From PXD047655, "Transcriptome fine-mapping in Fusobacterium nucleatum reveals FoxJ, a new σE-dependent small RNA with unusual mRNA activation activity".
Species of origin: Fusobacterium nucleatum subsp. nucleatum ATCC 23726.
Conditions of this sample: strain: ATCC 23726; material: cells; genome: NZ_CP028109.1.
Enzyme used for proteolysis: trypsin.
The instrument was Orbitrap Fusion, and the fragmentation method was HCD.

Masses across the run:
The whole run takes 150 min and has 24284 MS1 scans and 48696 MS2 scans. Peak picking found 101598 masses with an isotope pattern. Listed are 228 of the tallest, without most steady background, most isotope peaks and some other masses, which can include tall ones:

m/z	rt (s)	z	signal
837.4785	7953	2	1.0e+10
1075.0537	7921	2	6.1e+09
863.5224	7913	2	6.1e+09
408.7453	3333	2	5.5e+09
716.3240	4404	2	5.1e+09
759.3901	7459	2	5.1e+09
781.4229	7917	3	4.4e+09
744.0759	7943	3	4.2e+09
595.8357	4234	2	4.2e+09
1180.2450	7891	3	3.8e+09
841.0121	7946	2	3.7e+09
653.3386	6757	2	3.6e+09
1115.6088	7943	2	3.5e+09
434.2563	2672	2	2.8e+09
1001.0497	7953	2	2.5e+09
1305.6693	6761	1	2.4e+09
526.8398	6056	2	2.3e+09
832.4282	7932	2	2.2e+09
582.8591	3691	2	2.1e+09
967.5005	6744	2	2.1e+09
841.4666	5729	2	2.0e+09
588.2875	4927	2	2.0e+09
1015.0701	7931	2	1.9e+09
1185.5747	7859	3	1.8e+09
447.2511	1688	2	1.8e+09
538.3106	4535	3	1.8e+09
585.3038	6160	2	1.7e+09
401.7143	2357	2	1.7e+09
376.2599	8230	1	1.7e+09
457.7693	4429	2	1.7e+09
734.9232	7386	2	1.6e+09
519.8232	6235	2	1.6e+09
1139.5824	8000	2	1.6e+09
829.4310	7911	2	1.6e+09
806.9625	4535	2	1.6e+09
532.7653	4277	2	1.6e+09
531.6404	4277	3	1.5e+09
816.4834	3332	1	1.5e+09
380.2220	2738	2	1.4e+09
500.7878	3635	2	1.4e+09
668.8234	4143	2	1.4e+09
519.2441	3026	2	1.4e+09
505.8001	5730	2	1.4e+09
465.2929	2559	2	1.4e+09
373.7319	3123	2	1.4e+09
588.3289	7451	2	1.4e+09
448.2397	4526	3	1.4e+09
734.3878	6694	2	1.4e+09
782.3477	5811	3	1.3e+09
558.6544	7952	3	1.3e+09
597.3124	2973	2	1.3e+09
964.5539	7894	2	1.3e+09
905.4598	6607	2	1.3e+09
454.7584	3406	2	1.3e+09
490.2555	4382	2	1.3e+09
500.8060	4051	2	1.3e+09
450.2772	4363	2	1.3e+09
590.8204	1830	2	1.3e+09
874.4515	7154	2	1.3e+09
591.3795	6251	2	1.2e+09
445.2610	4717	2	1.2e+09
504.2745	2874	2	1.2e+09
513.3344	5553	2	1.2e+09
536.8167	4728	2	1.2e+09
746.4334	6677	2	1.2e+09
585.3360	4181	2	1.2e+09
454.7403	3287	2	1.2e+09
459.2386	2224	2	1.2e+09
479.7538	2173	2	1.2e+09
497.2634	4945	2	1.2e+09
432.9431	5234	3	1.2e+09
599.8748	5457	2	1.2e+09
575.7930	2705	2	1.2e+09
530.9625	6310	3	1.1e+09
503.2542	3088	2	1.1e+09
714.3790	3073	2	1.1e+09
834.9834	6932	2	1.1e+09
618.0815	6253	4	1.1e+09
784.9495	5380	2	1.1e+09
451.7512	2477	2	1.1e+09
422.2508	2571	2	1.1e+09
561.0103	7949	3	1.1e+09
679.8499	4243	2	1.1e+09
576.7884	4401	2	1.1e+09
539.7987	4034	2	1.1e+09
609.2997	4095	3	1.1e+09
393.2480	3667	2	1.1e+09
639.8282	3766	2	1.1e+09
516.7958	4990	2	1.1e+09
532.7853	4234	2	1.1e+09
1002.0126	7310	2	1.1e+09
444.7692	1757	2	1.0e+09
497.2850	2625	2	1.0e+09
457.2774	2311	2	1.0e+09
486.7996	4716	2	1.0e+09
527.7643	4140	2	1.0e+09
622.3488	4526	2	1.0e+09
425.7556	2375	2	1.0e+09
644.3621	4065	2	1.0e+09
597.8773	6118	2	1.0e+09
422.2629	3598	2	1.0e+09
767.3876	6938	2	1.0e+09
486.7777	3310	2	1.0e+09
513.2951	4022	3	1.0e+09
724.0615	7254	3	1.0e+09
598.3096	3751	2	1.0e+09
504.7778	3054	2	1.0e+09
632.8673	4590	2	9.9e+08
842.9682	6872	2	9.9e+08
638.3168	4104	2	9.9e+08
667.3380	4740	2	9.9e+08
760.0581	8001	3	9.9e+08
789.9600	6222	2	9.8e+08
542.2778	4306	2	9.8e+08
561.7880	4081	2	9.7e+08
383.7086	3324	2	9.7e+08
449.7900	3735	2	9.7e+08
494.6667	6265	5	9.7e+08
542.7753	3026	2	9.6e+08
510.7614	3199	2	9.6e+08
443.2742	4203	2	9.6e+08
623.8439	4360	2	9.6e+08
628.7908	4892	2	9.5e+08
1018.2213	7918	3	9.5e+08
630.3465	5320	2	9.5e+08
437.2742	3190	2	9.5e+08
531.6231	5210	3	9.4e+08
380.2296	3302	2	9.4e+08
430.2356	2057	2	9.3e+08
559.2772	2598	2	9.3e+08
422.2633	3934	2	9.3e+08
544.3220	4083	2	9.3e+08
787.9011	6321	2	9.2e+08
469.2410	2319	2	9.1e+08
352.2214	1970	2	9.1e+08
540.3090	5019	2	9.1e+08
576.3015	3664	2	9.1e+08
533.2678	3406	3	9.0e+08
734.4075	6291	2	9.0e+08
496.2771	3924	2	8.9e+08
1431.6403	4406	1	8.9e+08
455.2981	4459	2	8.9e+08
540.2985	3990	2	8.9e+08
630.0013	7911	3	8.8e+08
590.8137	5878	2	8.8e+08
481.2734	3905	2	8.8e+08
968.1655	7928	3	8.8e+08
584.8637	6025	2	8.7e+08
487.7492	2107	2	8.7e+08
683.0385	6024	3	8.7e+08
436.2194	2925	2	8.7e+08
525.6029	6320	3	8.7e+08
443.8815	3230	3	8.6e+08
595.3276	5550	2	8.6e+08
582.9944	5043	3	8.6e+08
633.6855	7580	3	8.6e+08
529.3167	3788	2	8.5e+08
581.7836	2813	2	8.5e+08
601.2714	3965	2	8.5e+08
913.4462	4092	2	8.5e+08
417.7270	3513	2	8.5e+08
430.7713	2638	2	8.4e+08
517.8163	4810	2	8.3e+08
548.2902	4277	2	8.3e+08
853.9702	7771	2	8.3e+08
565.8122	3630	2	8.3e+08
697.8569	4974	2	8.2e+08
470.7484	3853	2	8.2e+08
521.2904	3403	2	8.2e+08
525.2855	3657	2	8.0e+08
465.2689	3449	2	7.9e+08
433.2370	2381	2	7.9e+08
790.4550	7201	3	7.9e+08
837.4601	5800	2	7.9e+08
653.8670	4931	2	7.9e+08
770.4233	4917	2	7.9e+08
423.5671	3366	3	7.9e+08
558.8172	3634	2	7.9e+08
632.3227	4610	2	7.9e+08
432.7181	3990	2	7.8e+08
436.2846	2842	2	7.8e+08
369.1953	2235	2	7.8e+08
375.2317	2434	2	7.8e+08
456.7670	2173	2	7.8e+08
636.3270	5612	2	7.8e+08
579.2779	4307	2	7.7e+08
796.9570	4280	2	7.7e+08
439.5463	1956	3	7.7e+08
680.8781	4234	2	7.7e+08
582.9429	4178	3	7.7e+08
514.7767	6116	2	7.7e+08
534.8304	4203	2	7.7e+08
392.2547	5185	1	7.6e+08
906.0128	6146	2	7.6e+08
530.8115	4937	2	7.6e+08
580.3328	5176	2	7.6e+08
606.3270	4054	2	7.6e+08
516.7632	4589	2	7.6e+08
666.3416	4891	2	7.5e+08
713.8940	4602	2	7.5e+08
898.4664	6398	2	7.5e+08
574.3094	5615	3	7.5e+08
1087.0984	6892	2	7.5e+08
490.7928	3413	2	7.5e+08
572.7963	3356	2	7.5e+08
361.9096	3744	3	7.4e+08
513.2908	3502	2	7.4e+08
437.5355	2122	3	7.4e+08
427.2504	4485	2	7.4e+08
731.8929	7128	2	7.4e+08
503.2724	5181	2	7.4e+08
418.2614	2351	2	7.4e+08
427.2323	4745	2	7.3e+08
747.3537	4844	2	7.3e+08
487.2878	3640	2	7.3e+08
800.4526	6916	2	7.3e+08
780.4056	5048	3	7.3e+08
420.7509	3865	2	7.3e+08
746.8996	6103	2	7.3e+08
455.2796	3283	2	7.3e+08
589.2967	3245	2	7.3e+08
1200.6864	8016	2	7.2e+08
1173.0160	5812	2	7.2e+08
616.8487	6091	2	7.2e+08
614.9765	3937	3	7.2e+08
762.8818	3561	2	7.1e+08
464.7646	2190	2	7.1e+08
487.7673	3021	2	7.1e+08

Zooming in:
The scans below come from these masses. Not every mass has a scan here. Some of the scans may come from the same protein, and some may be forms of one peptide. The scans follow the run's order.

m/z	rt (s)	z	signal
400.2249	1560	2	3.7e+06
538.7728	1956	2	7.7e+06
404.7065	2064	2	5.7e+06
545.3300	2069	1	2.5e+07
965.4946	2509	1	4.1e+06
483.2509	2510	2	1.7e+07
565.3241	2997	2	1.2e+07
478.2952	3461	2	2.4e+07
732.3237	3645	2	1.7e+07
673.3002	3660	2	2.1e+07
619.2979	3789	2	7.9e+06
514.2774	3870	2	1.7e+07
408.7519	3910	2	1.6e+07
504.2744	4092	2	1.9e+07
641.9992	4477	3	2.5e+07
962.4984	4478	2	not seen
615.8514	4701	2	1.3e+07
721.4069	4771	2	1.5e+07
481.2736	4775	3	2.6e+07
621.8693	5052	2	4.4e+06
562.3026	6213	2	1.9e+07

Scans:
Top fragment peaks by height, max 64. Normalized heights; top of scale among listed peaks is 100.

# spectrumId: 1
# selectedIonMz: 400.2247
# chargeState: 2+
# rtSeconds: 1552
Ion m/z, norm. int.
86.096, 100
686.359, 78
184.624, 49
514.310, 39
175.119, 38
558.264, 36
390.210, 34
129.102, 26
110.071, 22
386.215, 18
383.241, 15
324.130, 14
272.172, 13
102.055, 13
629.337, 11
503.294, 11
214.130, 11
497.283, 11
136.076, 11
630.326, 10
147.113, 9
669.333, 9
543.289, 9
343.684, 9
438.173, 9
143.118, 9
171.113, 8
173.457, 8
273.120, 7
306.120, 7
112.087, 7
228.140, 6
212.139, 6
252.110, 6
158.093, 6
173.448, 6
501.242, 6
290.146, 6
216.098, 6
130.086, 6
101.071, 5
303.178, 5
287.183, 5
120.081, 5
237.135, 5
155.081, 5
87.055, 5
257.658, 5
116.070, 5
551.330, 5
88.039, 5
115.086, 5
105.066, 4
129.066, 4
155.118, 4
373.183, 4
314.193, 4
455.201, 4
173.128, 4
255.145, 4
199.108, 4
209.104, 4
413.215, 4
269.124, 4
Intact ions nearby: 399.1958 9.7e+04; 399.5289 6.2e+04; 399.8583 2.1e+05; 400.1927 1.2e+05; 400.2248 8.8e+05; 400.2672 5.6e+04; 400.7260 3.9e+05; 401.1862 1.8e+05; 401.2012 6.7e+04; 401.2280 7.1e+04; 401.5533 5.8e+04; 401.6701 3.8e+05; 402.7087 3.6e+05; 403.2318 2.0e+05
Peak annotations: 87.06 -> Imm-N, 88.04 -> a1+, 112.09 -> Imm-R-NH3, 158.09 -> y1-NH3+, 175.12 -> y1+, 199.11 -> b4-NH3++, 255.15 -> y2-NH3+, 257.66 -> y4++, 272.17 -> y2+, 386.22 -> y3+, 497.28 -> y4-NH3+, 514.31 -> y4+
Top hit: DAVKNPR
Conf.: 70%
Close rivals: none close
Another precursor seems to contribute: DAHNQELSQR, charge 3, m/z 399.86; its peaks: 303.18 -> y2+, 324.13 -> b3+, 390.21 -> y3+, 438.17 -> b4+, 503.29 -> y4+

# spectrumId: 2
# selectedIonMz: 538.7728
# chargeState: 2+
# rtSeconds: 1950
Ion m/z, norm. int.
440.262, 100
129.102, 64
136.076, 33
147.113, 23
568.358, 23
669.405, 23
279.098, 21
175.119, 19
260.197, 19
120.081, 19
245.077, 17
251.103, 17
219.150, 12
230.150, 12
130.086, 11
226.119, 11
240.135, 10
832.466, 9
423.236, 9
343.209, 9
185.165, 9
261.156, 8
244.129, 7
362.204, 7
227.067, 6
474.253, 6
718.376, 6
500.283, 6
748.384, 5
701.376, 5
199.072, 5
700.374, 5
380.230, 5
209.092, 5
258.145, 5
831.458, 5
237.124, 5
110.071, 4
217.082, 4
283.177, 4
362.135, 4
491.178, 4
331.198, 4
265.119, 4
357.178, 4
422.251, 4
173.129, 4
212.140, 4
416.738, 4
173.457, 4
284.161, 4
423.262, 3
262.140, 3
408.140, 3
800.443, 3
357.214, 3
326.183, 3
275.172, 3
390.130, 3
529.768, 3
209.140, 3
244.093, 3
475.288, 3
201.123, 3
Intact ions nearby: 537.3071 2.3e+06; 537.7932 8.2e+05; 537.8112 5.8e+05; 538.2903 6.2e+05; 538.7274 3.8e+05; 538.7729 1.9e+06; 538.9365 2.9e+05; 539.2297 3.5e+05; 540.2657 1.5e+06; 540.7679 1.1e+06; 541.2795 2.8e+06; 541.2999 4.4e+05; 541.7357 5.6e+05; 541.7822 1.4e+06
Peak annotations: 136.08 -> Imm-Y, 175.12 -> y1+, 212.14 -> internal TK-H2O, 217.08 -> a2+, 227.07 -> b2-H2O+, 230.15 -> internal TK, 237.12 -> internal YT-CO, 245.08 -> b2+, 251.10 -> internal DY-CO, 265.12 -> internal YT, 279.10 -> internal DY, 326.18 -> y3-NH3+, 343.21 -> y3+, 390.13 -> b3-H2O+, 408.14 -> b3+, 416.74 -> y7++, 422.25 -> y4-H2O+, 423.24 -> y4-NH3+, 440.26 -> y4+, 474.25 -> y8++, 491.18 -> b4-H2O+, 529.77 -> precursor-H2O++, 568.36 -> y5+, 669.41 -> y6+, 832.47 -> y7+
Top hit: EDYTKPPAR
Conf.: 99%
Close rivals: none close

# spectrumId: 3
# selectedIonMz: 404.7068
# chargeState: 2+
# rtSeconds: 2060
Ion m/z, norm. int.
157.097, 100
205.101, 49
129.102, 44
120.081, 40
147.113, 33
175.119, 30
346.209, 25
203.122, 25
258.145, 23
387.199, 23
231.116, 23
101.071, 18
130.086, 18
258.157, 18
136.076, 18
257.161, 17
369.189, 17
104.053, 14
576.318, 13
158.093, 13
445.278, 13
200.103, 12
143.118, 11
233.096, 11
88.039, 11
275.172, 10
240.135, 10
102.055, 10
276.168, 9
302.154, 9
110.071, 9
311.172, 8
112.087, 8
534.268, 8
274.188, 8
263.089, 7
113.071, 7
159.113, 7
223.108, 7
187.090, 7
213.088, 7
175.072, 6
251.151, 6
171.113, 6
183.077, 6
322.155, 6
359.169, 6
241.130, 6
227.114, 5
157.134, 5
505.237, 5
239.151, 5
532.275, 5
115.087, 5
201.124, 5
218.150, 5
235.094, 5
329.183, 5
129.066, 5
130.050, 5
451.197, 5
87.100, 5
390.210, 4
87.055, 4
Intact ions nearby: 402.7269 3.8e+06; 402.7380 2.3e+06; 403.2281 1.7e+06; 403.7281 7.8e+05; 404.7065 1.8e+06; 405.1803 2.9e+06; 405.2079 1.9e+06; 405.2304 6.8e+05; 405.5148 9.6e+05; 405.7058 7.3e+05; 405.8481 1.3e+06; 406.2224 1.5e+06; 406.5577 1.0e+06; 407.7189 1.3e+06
Peak annotations: 101.07 -> Imm-Q, 104.05 -> Imm-M, 129.10 -> y1-H2O+, 130.09 -> y1-NH3+, 147.11 -> y1+, 205.10 -> a2+, 233.10 -> b2+, 257.16 -> y2-H2O+, 258.15 -> y2-NH3+, 275.17 -> y2+, 302.15 -> internal MVA, 329.18 -> y3-NH3+, 346.21 -> y3+, 445.28 -> y4+, 576.32 -> y5+
Top hit: TMMVAQK
Conf.: 99%
Close rivals: none close

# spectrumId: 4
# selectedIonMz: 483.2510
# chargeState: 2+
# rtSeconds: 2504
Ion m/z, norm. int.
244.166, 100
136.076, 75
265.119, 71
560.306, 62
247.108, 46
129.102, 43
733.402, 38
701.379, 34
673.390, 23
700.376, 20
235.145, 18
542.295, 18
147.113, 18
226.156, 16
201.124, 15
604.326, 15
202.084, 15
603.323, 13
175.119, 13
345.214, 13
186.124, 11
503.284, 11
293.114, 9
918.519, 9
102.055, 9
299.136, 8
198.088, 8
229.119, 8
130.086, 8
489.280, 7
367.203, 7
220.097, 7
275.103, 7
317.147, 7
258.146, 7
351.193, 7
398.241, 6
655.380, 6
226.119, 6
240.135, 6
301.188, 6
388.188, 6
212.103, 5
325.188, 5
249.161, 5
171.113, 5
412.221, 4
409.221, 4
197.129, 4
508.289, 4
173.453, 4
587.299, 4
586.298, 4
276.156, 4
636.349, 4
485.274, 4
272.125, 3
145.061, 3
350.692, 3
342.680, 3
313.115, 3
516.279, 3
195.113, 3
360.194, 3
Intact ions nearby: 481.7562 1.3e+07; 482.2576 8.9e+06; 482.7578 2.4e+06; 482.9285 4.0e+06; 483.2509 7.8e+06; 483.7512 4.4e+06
Peak annotations: 102.06 -> a1+, 129.10 -> y1-H2O+, 130.09 -> y1-NH3+, 136.08 -> Imm-Y, 145.06 -> internal GS, 147.11 -> y1+, 171.11 -> internal LG, 226.16 -> y2-H2O+, 240.14 -> internal LGS-H2O, 244.17 -> y2+, 258.15 -> internal LGS, 265.12 -> a2+, 275.10 -> b2-H2O+, 293.11 -> b2+, 317.15 -> internal GSAT, 345.21 -> y3+, 388.19 -> b3-H2O+, 398.24 -> y4-H2O+, 485.27 -> y5-H2O+, 503.28 -> y5+, 542.30 -> y6-H2O+, 560.31 -> y6+, 655.38 -> y7-H2O+, 673.39 -> y7+
Top hit: EYLGSATPK
Conf.: 99%
Close rivals: none close

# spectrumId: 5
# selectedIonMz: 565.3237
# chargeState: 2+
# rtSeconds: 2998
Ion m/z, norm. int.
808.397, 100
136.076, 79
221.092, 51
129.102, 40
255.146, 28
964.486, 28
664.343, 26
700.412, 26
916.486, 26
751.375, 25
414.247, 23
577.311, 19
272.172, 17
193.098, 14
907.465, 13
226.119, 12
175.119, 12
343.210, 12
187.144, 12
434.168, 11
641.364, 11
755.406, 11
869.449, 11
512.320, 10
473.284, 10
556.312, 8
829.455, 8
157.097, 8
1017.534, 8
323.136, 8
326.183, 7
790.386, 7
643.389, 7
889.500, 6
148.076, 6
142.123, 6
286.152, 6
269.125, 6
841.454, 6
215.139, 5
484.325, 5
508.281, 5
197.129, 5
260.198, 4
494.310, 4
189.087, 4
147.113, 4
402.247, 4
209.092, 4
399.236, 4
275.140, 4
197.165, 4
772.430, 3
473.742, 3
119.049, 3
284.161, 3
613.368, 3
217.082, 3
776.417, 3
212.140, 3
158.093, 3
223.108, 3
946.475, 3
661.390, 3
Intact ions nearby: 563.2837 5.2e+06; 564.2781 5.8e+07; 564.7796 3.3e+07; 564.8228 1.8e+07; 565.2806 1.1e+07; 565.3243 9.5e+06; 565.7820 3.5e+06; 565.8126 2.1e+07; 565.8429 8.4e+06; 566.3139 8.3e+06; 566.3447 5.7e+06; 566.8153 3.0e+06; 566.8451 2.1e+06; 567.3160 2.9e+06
Peak annotations: none made
Top hit: no peptide assigned
Seems to contain ions of: YGVGSSYAAPR, charge 2, m/z 564.28; its peaks: 175.12 -> y1+, 221.09 -> b2+, 272.17 -> y2+, 343.21 -> y3+, 414.25 -> y4+, 577.31 -> y5+, 664.34 -> y6+, 751.38 -> y7+, 808.40 -> y8+, 907.47 -> y9+, 964.49 -> y10+

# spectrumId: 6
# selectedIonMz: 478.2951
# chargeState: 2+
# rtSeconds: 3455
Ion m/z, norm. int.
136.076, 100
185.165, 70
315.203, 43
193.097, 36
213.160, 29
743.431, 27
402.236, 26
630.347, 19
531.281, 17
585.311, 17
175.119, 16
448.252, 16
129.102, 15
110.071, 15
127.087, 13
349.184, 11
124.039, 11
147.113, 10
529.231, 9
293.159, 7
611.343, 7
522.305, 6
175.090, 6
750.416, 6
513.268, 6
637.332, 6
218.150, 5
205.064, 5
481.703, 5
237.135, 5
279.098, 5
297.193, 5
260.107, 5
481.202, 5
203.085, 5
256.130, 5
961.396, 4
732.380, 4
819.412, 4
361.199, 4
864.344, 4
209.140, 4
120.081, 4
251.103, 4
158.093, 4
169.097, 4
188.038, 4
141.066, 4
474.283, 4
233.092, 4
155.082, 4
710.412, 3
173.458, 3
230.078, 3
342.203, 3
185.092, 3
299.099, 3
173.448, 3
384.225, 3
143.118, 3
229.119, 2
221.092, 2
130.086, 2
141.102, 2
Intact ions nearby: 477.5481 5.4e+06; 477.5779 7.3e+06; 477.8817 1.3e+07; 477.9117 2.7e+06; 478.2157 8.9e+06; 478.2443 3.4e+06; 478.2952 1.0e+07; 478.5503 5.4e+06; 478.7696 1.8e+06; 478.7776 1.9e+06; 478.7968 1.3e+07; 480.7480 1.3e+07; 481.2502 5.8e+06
Peak annotations: 129.10 -> y1-H2O+, 130.09 -> y1-NH3+, 147.11 -> y1+, 185.17 -> a2+, 213.16 -> b2+, 218.15 -> y2+, 256.13 -> internal SPA, 297.19 -> y3-H2O+, 315.20 -> y3+, 342.20 -> internal IVE, 384.23 -> y4-H2O+, 402.24 -> y4+, 513.27 -> y5-H2O+, 531.28 -> y5+, 630.35 -> y6+, 743.43 -> y7+
Top hit: LVIVESPAK
Conf.: 99%
Close rivals: none close

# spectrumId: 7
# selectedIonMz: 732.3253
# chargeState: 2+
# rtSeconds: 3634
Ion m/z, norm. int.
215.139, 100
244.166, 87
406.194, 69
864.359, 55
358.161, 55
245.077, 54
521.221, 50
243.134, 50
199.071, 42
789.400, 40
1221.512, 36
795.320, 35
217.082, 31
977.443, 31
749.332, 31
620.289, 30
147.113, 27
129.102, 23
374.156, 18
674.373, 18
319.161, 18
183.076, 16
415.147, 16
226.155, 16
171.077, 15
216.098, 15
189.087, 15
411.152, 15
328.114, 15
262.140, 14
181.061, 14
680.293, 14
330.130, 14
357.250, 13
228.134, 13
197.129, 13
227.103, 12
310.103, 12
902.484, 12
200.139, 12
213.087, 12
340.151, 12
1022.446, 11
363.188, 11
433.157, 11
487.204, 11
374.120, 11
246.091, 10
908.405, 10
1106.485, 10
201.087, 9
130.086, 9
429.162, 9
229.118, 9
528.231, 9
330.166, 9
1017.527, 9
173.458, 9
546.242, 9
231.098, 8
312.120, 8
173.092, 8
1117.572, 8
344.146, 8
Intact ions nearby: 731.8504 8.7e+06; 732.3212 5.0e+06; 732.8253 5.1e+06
Peak annotations: 129.10 -> y1-H2O+, 130.09 -> y1-NH3+, 147.11 -> y1+, 215.14 -> a2+, 229.12 -> internal LD, 243.13 -> b2+, 245.08 -> internal ED, 262.14 -> y2+, 319.16 -> y3+, 330.17 -> a3+, 340.15 -> b3-H2O+, 344.15 -> internal DEV, 358.16 -> b3+, 374.12 -> internal EDE, 406.19 -> y4+, 487.20 -> b4+, 521.22 -> y5+, 620.29 -> y6+, 749.33 -> y7+, 864.36 -> y8+, 977.44 -> y9+, 1106.49 -> y10+, 1221.51 -> y11+
Top hit: LEDELDEVDSGDK
Conf.: 99%
Close rivals: none close
Another precursor seems to contribute: ESETNIDTSELPK, charge 2, m/z 731.85; its peaks: 217.08 -> b2+, 244.17 -> y2+, 357.25 -> y3+, 674.37 -> y6+, 789.40 -> y7+, 902.48 -> y8+, 1117.57 -> y10+

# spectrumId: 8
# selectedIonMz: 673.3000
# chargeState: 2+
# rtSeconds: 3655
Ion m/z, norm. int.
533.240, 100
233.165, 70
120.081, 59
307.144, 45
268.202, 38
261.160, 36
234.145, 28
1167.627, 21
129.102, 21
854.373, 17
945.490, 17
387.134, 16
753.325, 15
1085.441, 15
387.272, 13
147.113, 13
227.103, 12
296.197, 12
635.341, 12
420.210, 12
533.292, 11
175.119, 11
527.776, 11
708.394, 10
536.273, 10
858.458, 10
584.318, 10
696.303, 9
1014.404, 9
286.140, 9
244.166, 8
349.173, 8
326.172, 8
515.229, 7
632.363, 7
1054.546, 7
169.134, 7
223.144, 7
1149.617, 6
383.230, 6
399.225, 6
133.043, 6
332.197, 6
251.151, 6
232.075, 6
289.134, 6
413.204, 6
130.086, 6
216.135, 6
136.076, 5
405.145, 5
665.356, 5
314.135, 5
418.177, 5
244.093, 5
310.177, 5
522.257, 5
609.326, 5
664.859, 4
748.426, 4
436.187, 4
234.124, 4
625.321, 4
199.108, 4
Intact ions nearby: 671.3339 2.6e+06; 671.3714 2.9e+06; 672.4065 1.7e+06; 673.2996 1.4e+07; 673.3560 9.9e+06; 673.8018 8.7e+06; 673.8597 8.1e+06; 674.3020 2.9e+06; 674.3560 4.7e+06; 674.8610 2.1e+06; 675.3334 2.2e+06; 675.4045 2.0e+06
Peak annotations: 120.08 -> Imm-F, 129.10 -> y1-H2O+, 130.09 -> y1-NH3+, 133.04 -> Imm-C(cam), 136.08 -> Imm-Y, 147.11 -> y1+, 199.11 -> internal PE-CO, 227.10 -> internal PE, 232.08 -> internal AC(+57.02), 233.17 -> a2+, 261.16 -> b2+, 289.13 -> y2-H2O+, 307.14 -> y2+, 332.20 -> b3+, 387.13 -> internal PEC(+57.02), 418.18 -> y3-H2O+, 436.19 -> y3+, 515.23 -> y4-H2O+, 533.24 -> y4+, 696.30 -> y5+, 753.33 -> y6+, 854.37 -> y7+, 1014.40 -> y8+, 1085.44 -> y9+
Top hit: FLAC(+57.02)TGYPEC(+57.02)K
Conf.: 99%
Close rivals: none close

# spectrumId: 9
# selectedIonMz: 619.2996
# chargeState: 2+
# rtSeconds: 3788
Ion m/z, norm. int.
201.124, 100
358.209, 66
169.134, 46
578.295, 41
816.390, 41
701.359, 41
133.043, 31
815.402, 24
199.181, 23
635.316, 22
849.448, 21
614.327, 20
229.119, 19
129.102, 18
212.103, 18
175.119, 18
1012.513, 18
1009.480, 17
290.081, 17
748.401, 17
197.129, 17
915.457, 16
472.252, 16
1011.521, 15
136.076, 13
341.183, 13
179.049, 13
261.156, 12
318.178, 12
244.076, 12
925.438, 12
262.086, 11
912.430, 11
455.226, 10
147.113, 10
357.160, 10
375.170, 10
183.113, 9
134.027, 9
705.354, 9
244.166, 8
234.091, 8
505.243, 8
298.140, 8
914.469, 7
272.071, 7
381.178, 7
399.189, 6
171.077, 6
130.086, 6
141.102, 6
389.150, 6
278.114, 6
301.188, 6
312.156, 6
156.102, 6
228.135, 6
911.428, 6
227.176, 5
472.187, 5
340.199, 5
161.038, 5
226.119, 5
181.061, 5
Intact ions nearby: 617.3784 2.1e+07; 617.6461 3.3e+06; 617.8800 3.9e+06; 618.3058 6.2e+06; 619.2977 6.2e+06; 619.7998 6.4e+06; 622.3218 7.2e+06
Peak annotations: 129.10 -> y1-H2O+, 130.09 -> y1-NH3+, 133.04 -> Imm-C(cam), 136.08 -> Imm-Y, 147.11 -> y1+, 201.12 -> a2+, 229.12 -> b2+, 261.16 -> y2+, 340.20 -> y3-H2O+, 341.18 -> y3-NH3+, 357.16 -> internal IC(+57.02)T-H2O, 358.21 -> y3+, 375.17 -> internal IC(+57.02)T, 389.15 -> b3+, 455.23 -> y4-NH3+, 472.19 -> b4-H2O+, 472.25 -> y4+, 505.24 -> y8++, 635.32 -> y5+, 748.40 -> y6+, 849.45 -> y7+, 1009.48 -> y8+
Top hit: DIC(+57.02)TIYNPNK
Conf.: 99%
Close rivals: none close

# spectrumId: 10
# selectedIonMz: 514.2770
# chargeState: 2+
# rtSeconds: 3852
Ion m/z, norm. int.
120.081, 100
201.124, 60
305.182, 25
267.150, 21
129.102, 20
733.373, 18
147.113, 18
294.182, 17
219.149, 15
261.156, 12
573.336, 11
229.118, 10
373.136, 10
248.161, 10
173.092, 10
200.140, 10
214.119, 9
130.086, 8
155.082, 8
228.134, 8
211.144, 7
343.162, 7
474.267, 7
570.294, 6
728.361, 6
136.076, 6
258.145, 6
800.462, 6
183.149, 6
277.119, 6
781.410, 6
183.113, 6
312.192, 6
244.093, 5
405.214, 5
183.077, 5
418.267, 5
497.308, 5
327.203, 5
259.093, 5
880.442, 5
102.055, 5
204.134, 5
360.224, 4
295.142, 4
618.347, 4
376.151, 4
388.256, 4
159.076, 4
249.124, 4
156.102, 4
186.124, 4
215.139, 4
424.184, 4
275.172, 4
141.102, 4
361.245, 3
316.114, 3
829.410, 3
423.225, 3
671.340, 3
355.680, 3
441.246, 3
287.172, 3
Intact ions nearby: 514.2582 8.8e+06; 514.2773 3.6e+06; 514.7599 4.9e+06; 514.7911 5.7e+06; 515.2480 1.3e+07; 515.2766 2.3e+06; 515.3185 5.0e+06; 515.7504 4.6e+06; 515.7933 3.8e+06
Peak annotations: 102.06 -> Imm-E, 120.08 -> Imm-F, 129.10 -> y1-H2O+, 130.09 -> y1-NH3+, 136.08 -> Imm-Y, 147.11 -> y1+, 219.15 -> a2+, 258.15 -> y2-NH3+, 275.17 -> y2+, 388.26 -> y3+, 618.35 -> y5+, 781.41 -> y6+
Top hit: VFYTELQK
Conf.: 99%
Close rivals: none close
Another precursor seems to contribute: EATGTFEFK, charge 2, m/z 515.25; its peaks: 294.18 -> y2+, 423.23 -> y3+, 570.29 -> y4+, 671.34 -> y5+, 728.36 -> y6+, 829.41 -> y7+

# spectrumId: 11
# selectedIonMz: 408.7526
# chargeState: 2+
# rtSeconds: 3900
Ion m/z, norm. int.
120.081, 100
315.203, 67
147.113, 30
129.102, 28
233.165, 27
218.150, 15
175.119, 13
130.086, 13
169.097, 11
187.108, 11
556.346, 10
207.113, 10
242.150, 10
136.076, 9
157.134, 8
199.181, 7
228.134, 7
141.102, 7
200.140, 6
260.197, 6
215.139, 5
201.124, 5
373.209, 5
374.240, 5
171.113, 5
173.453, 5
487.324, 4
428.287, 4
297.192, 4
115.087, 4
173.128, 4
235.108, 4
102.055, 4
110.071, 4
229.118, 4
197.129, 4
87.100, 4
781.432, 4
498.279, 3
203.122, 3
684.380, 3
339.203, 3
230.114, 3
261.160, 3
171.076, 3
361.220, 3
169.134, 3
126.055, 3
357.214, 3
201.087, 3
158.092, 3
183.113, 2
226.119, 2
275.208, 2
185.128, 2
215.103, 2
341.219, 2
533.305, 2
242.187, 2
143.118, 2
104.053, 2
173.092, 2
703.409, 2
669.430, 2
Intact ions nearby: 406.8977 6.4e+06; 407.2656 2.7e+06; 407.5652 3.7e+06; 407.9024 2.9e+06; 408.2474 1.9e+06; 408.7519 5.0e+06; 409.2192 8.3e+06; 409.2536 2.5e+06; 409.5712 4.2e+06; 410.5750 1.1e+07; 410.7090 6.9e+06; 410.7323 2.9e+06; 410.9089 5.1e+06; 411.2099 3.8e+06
Peak annotations: 120.08 -> Imm-F, 129.10 -> y1-H2O+, 130.09 -> y1-NH3+, 141.10 -> internal PA-CO, 143.12 -> internal LG-CO, 147.11 -> y1+, 157.13 -> internal AL-CO, 169.10 -> internal PA, 171.11 -> internal LG, 185.13 -> internal AL, 200.14 -> y2-H2O+, 201.12 -> y2-NH3+, 218.15 -> y2+, 233.17 -> a2+, 242.15 -> internal LGA, 261.16 -> b2+, 297.19 -> y3-H2O+, 315.20 -> y3+, 339.20 -> internal GALP, 428.29 -> y4+, 556.35 -> y6+, 669.43 -> y7+
Top hit: FLGALPAK
Conf.: 99%
Close rivals: none close
Another precursor seems to contribute: LIDVPSVHSVR, charge 3, m/z 407.90; its peaks: 175.12 -> y1+, 361.22 -> y3+, 498.28 -> y4+, 684.38 -> y6+, 781.43 -> y7+

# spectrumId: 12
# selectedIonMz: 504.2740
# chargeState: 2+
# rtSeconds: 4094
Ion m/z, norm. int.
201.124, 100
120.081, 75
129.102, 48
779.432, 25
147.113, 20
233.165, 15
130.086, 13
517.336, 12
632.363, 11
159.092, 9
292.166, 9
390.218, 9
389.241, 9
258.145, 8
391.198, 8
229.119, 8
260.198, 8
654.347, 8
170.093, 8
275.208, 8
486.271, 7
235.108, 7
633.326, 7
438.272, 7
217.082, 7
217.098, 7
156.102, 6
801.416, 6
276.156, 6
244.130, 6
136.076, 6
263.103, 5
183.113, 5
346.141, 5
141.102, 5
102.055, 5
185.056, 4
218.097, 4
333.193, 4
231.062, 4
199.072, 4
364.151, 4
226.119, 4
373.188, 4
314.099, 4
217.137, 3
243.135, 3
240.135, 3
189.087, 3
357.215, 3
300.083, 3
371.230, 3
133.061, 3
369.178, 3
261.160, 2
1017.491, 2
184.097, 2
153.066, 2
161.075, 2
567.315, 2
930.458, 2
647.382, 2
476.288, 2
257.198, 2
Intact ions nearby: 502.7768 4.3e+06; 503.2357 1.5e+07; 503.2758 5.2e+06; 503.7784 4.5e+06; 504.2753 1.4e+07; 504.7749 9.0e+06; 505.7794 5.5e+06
Peak annotations: 102.06 -> Imm-E, 120.08 -> Imm-F, 129.10 -> y1-H2O+, 130.09 -> y1-NH3+, 147.11 -> y1+, 201.12 -> a2+, 229.12 -> b2+, 233.17 -> internal IF-CO, 235.11 -> internal FD-CO, 243.14 -> internal IE, 244.13 -> internal DK, 258.15 -> y2-H2O+, 261.16 -> internal IF, 263.10 -> internal FD, 276.16 -> y2+, 357.22 -> internal DKI, 371.23 -> y3-H2O+, 389.24 -> y3+, 390.22 -> y6++, 391.20 -> internal FDK, 517.34 -> y4+, 632.36 -> y5+, 779.43 -> y6+
Top hit: DIFDKIEK
Conf.: 99%
Close rivals: none close

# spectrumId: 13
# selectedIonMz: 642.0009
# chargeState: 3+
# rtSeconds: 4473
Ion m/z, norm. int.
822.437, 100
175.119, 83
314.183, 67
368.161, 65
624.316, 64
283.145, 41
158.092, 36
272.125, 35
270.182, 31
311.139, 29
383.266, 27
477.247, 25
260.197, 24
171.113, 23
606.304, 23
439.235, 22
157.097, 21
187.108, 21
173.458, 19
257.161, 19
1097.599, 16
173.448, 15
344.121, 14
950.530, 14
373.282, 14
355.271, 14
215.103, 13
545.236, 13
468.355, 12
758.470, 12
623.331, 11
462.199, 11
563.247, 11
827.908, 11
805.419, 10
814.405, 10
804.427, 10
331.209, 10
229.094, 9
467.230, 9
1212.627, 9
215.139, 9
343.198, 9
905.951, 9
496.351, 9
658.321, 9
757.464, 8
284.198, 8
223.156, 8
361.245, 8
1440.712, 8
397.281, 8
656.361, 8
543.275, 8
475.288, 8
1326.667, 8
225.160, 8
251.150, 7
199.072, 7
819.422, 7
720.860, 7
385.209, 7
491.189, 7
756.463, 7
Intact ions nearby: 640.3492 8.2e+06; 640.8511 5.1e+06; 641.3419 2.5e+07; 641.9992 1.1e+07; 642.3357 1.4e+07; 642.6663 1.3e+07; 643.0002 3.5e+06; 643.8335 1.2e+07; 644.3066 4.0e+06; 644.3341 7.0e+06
Peak annotations: 171.11 -> b2+, 260.20 -> y2+, 270.18 -> b3+, 272.13 -> internal GVD, 344.12 -> internal NND, 361.25 -> y3+, 385.21 -> b4+, 462.20 -> internal PSYN, 475.29 -> y4+, 491.19 -> internal NNDF, 563.25 -> internal PSYNT, 720.86 -> y12++, 804.43 -> y7-H2O+, 822.44 -> y7+, 827.91 -> y14++, 905.95 -> y16++, 950.53 -> y8+, 1097.60 -> y9+, 1212.63 -> y10+, 1326.67 -> y11+, 1440.71 -> y12+
Top hit: IGVDVNNDFKPSYNTIK
Conf.: 99%
Close rivals: none close

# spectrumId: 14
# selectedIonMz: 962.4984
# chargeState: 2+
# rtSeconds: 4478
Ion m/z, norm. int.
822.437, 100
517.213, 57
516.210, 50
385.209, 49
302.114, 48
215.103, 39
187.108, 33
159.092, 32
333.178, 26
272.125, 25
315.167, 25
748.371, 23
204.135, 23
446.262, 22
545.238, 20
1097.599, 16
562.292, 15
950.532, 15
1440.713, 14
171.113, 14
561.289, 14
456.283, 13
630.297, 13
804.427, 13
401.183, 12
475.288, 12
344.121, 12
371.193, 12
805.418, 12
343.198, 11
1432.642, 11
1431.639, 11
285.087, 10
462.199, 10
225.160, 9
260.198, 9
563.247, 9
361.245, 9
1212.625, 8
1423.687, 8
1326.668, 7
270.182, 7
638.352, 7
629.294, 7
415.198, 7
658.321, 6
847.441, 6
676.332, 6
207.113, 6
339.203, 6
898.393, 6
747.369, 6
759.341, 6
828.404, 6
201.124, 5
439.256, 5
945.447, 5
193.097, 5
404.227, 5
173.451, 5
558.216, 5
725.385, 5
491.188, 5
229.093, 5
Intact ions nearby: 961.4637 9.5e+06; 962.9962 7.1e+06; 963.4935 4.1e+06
The same neutral mass as scan 13, in a different charge state and at about the same time. Shared peaks include scan 13's y3+, y4+, y7+, y8+, y9+, y10+, y11+ and y12+.
Peak annotations: 171.11 -> b2+, 260.20 -> y2+, 270.18 -> b3+, 272.13 -> internal GVD, 344.12 -> internal NND, 361.25 -> y3+, 371.19 -> internal GVDV, 385.21 -> b4+, 462.20 -> internal PSYN, 475.29 -> y4+, 491.19 -> internal NNDF, 563.25 -> internal PSYNT, 638.35 -> y5+, 676.33 -> internal PSYNTI, 725.39 -> y6+, 804.43 -> y7-H2O+, 805.42 -> y7-NH3+, 822.44 -> y7+, 950.53 -> y8+, 1097.60 -> y9+, 1212.63 -> y10+, 1326.67 -> y11+, 1423.69 -> y12-NH3+, 1440.71 -> y12+
Top hit: IGVDVNNDFKPSYNTIK
Conf.: 99%
Close rivals: none close

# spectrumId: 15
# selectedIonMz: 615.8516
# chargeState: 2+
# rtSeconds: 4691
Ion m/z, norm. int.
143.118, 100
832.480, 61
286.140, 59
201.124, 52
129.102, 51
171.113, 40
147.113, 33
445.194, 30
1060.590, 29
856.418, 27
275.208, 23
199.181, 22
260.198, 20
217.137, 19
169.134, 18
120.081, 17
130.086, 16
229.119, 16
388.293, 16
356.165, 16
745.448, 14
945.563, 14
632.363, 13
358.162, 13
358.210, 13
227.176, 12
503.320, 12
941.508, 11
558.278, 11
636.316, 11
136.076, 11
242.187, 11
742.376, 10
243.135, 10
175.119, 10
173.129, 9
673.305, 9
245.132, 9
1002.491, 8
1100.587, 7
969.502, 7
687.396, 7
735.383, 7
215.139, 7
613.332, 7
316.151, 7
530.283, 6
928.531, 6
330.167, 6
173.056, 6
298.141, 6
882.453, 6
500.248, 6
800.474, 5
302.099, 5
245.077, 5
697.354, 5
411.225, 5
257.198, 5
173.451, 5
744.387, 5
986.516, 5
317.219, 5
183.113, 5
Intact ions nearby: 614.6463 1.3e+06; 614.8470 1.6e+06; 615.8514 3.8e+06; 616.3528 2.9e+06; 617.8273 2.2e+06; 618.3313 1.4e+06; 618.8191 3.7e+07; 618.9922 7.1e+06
Peak annotations: 129.10 -> y1-H2O+, 130.09 -> y1-NH3+, 143.12 -> a2+, 147.11 -> y1+, 171.11 -> b2+, 173.13 -> internal IS-CO, 183.11 -> internal IS-H2O, 201.12 -> internal IS, 215.14 -> internal LE-CO, 229.12 -> internal ID, 242.19 -> internal IK, 243.14 -> internal LE, 245.08 -> internal ED, 257.20 -> y2-H2O+, 275.21 -> y2+, 286.14 -> b3+, 298.14 -> internal DIS-H2O, 316.15 -> internal DIS, 330.17 -> internal SLE, 358.16 -> internal LED, 388.29 -> y3+, 445.19 -> internal SLED, 503.32 -> y4+, 632.36 -> y5+, 745.45 -> y6+, 832.48 -> y7+, 928.53 -> y8-NH3+, 945.56 -> y8+, 1060.59 -> y9+
Top hit: GIDISLEDIKK
Conf.: 99%
Close rivals: none close
Another precursor seems to contribute: RVDELENILK, charge 2, m/z 614.85; its peaks: 260.20 -> y2+, 500.25 -> b4+, 613.33 -> b5+, 742.38 -> b6+, 856.42 -> b7+, 969.50 -> b8+

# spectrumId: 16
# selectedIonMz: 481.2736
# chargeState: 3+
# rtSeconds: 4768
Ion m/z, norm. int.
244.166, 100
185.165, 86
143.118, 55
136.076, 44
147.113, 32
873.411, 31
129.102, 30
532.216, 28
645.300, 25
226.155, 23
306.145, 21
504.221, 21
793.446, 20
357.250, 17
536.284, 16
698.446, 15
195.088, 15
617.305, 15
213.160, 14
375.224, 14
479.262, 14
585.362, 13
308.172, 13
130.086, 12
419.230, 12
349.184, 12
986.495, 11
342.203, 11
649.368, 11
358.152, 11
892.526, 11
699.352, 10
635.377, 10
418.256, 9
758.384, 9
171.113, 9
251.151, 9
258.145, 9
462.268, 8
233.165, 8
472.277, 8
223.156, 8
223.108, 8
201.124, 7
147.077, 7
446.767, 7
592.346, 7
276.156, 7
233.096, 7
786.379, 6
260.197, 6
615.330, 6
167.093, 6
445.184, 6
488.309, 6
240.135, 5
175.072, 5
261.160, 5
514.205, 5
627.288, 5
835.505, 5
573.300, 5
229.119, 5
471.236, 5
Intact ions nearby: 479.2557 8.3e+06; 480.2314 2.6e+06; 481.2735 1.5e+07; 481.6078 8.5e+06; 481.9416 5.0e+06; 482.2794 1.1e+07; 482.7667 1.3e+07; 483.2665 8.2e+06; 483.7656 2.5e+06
Peak annotations: 129.10 -> y1-H2O+, 130.09 -> y1-NH3+, 136.08 -> Imm-Y, 147.11 -> y1+, 185.17 -> a2+, 213.16 -> b2+, 226.16 -> y2-H2O+, 244.17 -> y2+, 308.17 -> internal GHI, 342.20 -> internal IID, 357.25 -> y3+, 358.15 -> internal YGH, 418.26 -> y7++, 445.18 -> internal SYGH, 446.77 -> y8++, 471.24 -> internal YGHI, 472.28 -> y4+, 479.26 -> internal HIID, 585.36 -> y5+, 615.33 -> y11++, 698.45 -> y6+, 835.51 -> y7+, 892.53 -> y8+
Top hit: VISSYGHIIDLPK
Conf.: 99%
Close rivals: none close

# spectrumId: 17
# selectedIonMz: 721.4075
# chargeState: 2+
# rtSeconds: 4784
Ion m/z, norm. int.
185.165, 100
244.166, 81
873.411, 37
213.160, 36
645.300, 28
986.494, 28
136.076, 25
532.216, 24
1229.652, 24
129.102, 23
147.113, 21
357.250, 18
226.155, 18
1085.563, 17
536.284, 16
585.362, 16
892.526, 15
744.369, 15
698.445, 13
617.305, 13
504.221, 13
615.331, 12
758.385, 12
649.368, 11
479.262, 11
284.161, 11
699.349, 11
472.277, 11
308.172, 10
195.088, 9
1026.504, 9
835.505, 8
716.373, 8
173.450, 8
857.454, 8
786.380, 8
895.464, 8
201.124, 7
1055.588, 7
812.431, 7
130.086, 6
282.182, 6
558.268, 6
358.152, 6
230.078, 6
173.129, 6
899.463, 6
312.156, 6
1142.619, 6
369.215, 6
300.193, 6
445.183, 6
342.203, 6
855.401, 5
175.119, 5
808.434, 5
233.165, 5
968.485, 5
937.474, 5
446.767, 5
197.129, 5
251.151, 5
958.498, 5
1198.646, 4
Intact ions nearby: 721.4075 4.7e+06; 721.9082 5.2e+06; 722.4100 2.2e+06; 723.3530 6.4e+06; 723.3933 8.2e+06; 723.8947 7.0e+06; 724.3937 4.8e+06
The same neutral mass as scan 16, in a different charge state and at about the same time. Shared peaks include that scan's y3+, y4+, y5+, y6+, y7+, y8+, y8++ and y11++.
Peak annotations: 129.10 -> y1-H2O+, 130.09 -> y1-NH3+, 136.08 -> Imm-Y, 147.11 -> y1+, 173.13 -> internal IS-CO, 185.17 -> a2+, 195.09 -> internal GH, 201.12 -> internal IS, 213.16 -> b2+, 226.16 -> y2-H2O+, 244.17 -> y2+, 251.15 -> internal HI, 282.18 -> b3-H2O+, 300.19 -> b3+, 308.17 -> internal GHI, 342.20 -> internal IID, 357.25 -> y3+, 358.15 -> internal YGH, 369.22 -> b4-H2O+, 445.18 -> internal SYGH, 446.77 -> y8++, 472.28 -> y4+, 479.26 -> internal HIID, 585.36 -> y5+, 615.33 -> y11++, 698.45 -> y6+, 716.37 -> a7+, 744.37 -> b7+, 835.51 -> y7+, 857.45 -> b8+, 892.53 -> y8+, 1055.59 -> y9+, 1085.56 -> b10+, 1142.62 -> y10+, 1198.65 -> b11+, 1229.65 -> y11+
Top hit: VISSYGHIIDLPK
Conf.: 99%
Close rivals: none close

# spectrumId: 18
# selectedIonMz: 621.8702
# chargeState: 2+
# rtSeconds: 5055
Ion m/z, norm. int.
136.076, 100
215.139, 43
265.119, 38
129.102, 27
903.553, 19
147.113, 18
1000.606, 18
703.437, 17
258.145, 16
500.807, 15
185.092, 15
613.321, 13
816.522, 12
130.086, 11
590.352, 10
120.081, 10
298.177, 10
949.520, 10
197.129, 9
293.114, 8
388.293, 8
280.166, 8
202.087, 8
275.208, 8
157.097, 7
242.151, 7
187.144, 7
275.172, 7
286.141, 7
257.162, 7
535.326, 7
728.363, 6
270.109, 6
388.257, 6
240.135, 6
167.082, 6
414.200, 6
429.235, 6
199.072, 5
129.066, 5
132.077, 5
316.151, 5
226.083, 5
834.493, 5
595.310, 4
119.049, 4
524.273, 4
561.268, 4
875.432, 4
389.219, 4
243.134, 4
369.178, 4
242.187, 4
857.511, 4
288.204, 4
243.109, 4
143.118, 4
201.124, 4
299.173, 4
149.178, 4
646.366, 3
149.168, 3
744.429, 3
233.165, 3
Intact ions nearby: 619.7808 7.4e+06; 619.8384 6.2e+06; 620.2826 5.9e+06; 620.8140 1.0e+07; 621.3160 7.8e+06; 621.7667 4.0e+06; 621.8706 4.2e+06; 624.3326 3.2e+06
Peak annotations: 129.10 -> y1-H2O+, 130.09 -> y1-NH3+, 147.11 -> y1+, 215.14 -> a2+, 243.13 -> b2+, 275.21 -> y2+, 280.17 -> internal IPS-H2O, 298.18 -> internal IPS, 316.15 -> internal LSD, 388.29 -> y3+, 429.24 -> internal ILSD, 500.81 -> y9++, 590.35 -> y5+, 613.32 -> internal PSILSD, 703.44 -> y6+, 816.52 -> y7+, 903.55 -> y8+, 1000.61 -> y9+
Top hit: EIPSILSDIKK
Conf.: 99%
Close rivals: none close

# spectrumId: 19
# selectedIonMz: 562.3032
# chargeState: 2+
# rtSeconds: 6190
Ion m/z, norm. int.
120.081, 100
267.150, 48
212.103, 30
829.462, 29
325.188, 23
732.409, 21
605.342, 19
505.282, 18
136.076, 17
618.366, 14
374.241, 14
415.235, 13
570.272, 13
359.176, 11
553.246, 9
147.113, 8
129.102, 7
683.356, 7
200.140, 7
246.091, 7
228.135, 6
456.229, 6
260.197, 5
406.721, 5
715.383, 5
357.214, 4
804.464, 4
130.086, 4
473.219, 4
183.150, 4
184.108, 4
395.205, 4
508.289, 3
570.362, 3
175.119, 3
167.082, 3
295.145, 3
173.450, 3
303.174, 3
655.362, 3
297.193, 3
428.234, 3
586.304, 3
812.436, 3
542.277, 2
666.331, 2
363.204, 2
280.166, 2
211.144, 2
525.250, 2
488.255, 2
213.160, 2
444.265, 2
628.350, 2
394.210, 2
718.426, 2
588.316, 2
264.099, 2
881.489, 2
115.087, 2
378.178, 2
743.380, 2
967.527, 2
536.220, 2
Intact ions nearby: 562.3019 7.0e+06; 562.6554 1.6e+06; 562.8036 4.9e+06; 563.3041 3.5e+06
Peak annotations: 120.08 -> Imm-F, 129.10 -> y1-H2O+, 130.09 -> y1-NH3+, 147.11 -> y1+, 184.11 -> internal PN-CO, 200.14 -> internal NI-CO, 212.10 -> internal PN, 228.14 -> internal NI, 246.09 -> internal MN, 260.20 -> y2+, 267.15 -> a2+, 295.15 -> b2+, 325.19 -> internal PNI, 357.21 -> y3-NH3+, 359.18 -> internal NIM, 374.24 -> y3+, 406.72 -> y7-NH3++, 415.24 -> y7++, 456.23 -> internal PNIM, 473.22 -> internal NIMN, 488.26 -> y4-NH3+, 505.28 -> y4+, 570.27 -> internal PNIMN, 618.37 -> y5+, 683.36 -> internal PNIMNI, 715.38 -> y6-NH3+, 732.41 -> y6+, 812.44 -> y7-NH3+, 829.46 -> y7+
Top hit: FFPNIMNIK
Conf.: 99%
Close rivals: none close
Another precursor seems to contribute: KLASGIYAYLPLGYR, charge 3, m/z 562.32; its peaks: 175.12 -> y1+, 395.21 -> y3+, 508.29 -> y4+, 570.36 -> b6+, 605.34 -> y5+, 718.43 -> y6+, 804.46 -> b8+, 881.49 -> y7+, 967.53 -> b9+

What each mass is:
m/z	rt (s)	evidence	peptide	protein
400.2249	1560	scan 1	DAVKNPR (uncertain)	topA, if the peptide is right
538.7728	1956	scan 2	EDYTKPPAR	topA
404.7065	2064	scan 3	TMMVAQK	topA
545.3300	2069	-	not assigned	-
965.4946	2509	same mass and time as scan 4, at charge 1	EYLGSATPK	topA
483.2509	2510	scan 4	EYLGSATPK	topA
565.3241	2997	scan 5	not assigned	-
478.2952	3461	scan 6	LVIVESPAK	topA
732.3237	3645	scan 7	LEDELDEVDSGDK	topA
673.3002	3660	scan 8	FLAC(+57.02)TGYPEC(+57.02)K	topA
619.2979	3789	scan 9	DIC(+57.02)TIYNPNK	adh
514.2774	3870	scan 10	VFYTELQK	topA
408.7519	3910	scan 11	FLGALPAK	adh
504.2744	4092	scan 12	DIFDKIEK	topA
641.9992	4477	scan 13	IGVDVNNDFKPSYNTIK	topA
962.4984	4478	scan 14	IGVDVNNDFKPSYNTIK	topA
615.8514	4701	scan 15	GIDISLEDIKK	topA
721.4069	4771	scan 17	VISSYGHIIDLPK	topA
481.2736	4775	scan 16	VISSYGHIIDLPK	topA
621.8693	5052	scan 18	EIPSILSDIKK	adh
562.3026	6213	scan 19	FFPNIMNIK	topA

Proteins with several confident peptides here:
- Scans 2, 3, 4, 6, 7, 8, 10, 12, 13, 14, 15, 16, 17 and 19: 12 peptides of DNA topoisomerase 1 (topA, D5RCN1). These scans cover residues 13-21, 35-47, 50-66, 279-285, 329-337, 452-460, 517-525, 530-542, 550-557, 612-622, 702-709 and 738-748 of its 756 residues. Scan 1 may belong here too.
- Scans 9, 11 and 18: 3 peptides of Alcohol dehydrogenase, iron-dependent (adh, D5REA9). These scans cover residues 164-171 and 335-355 of its 372 residues.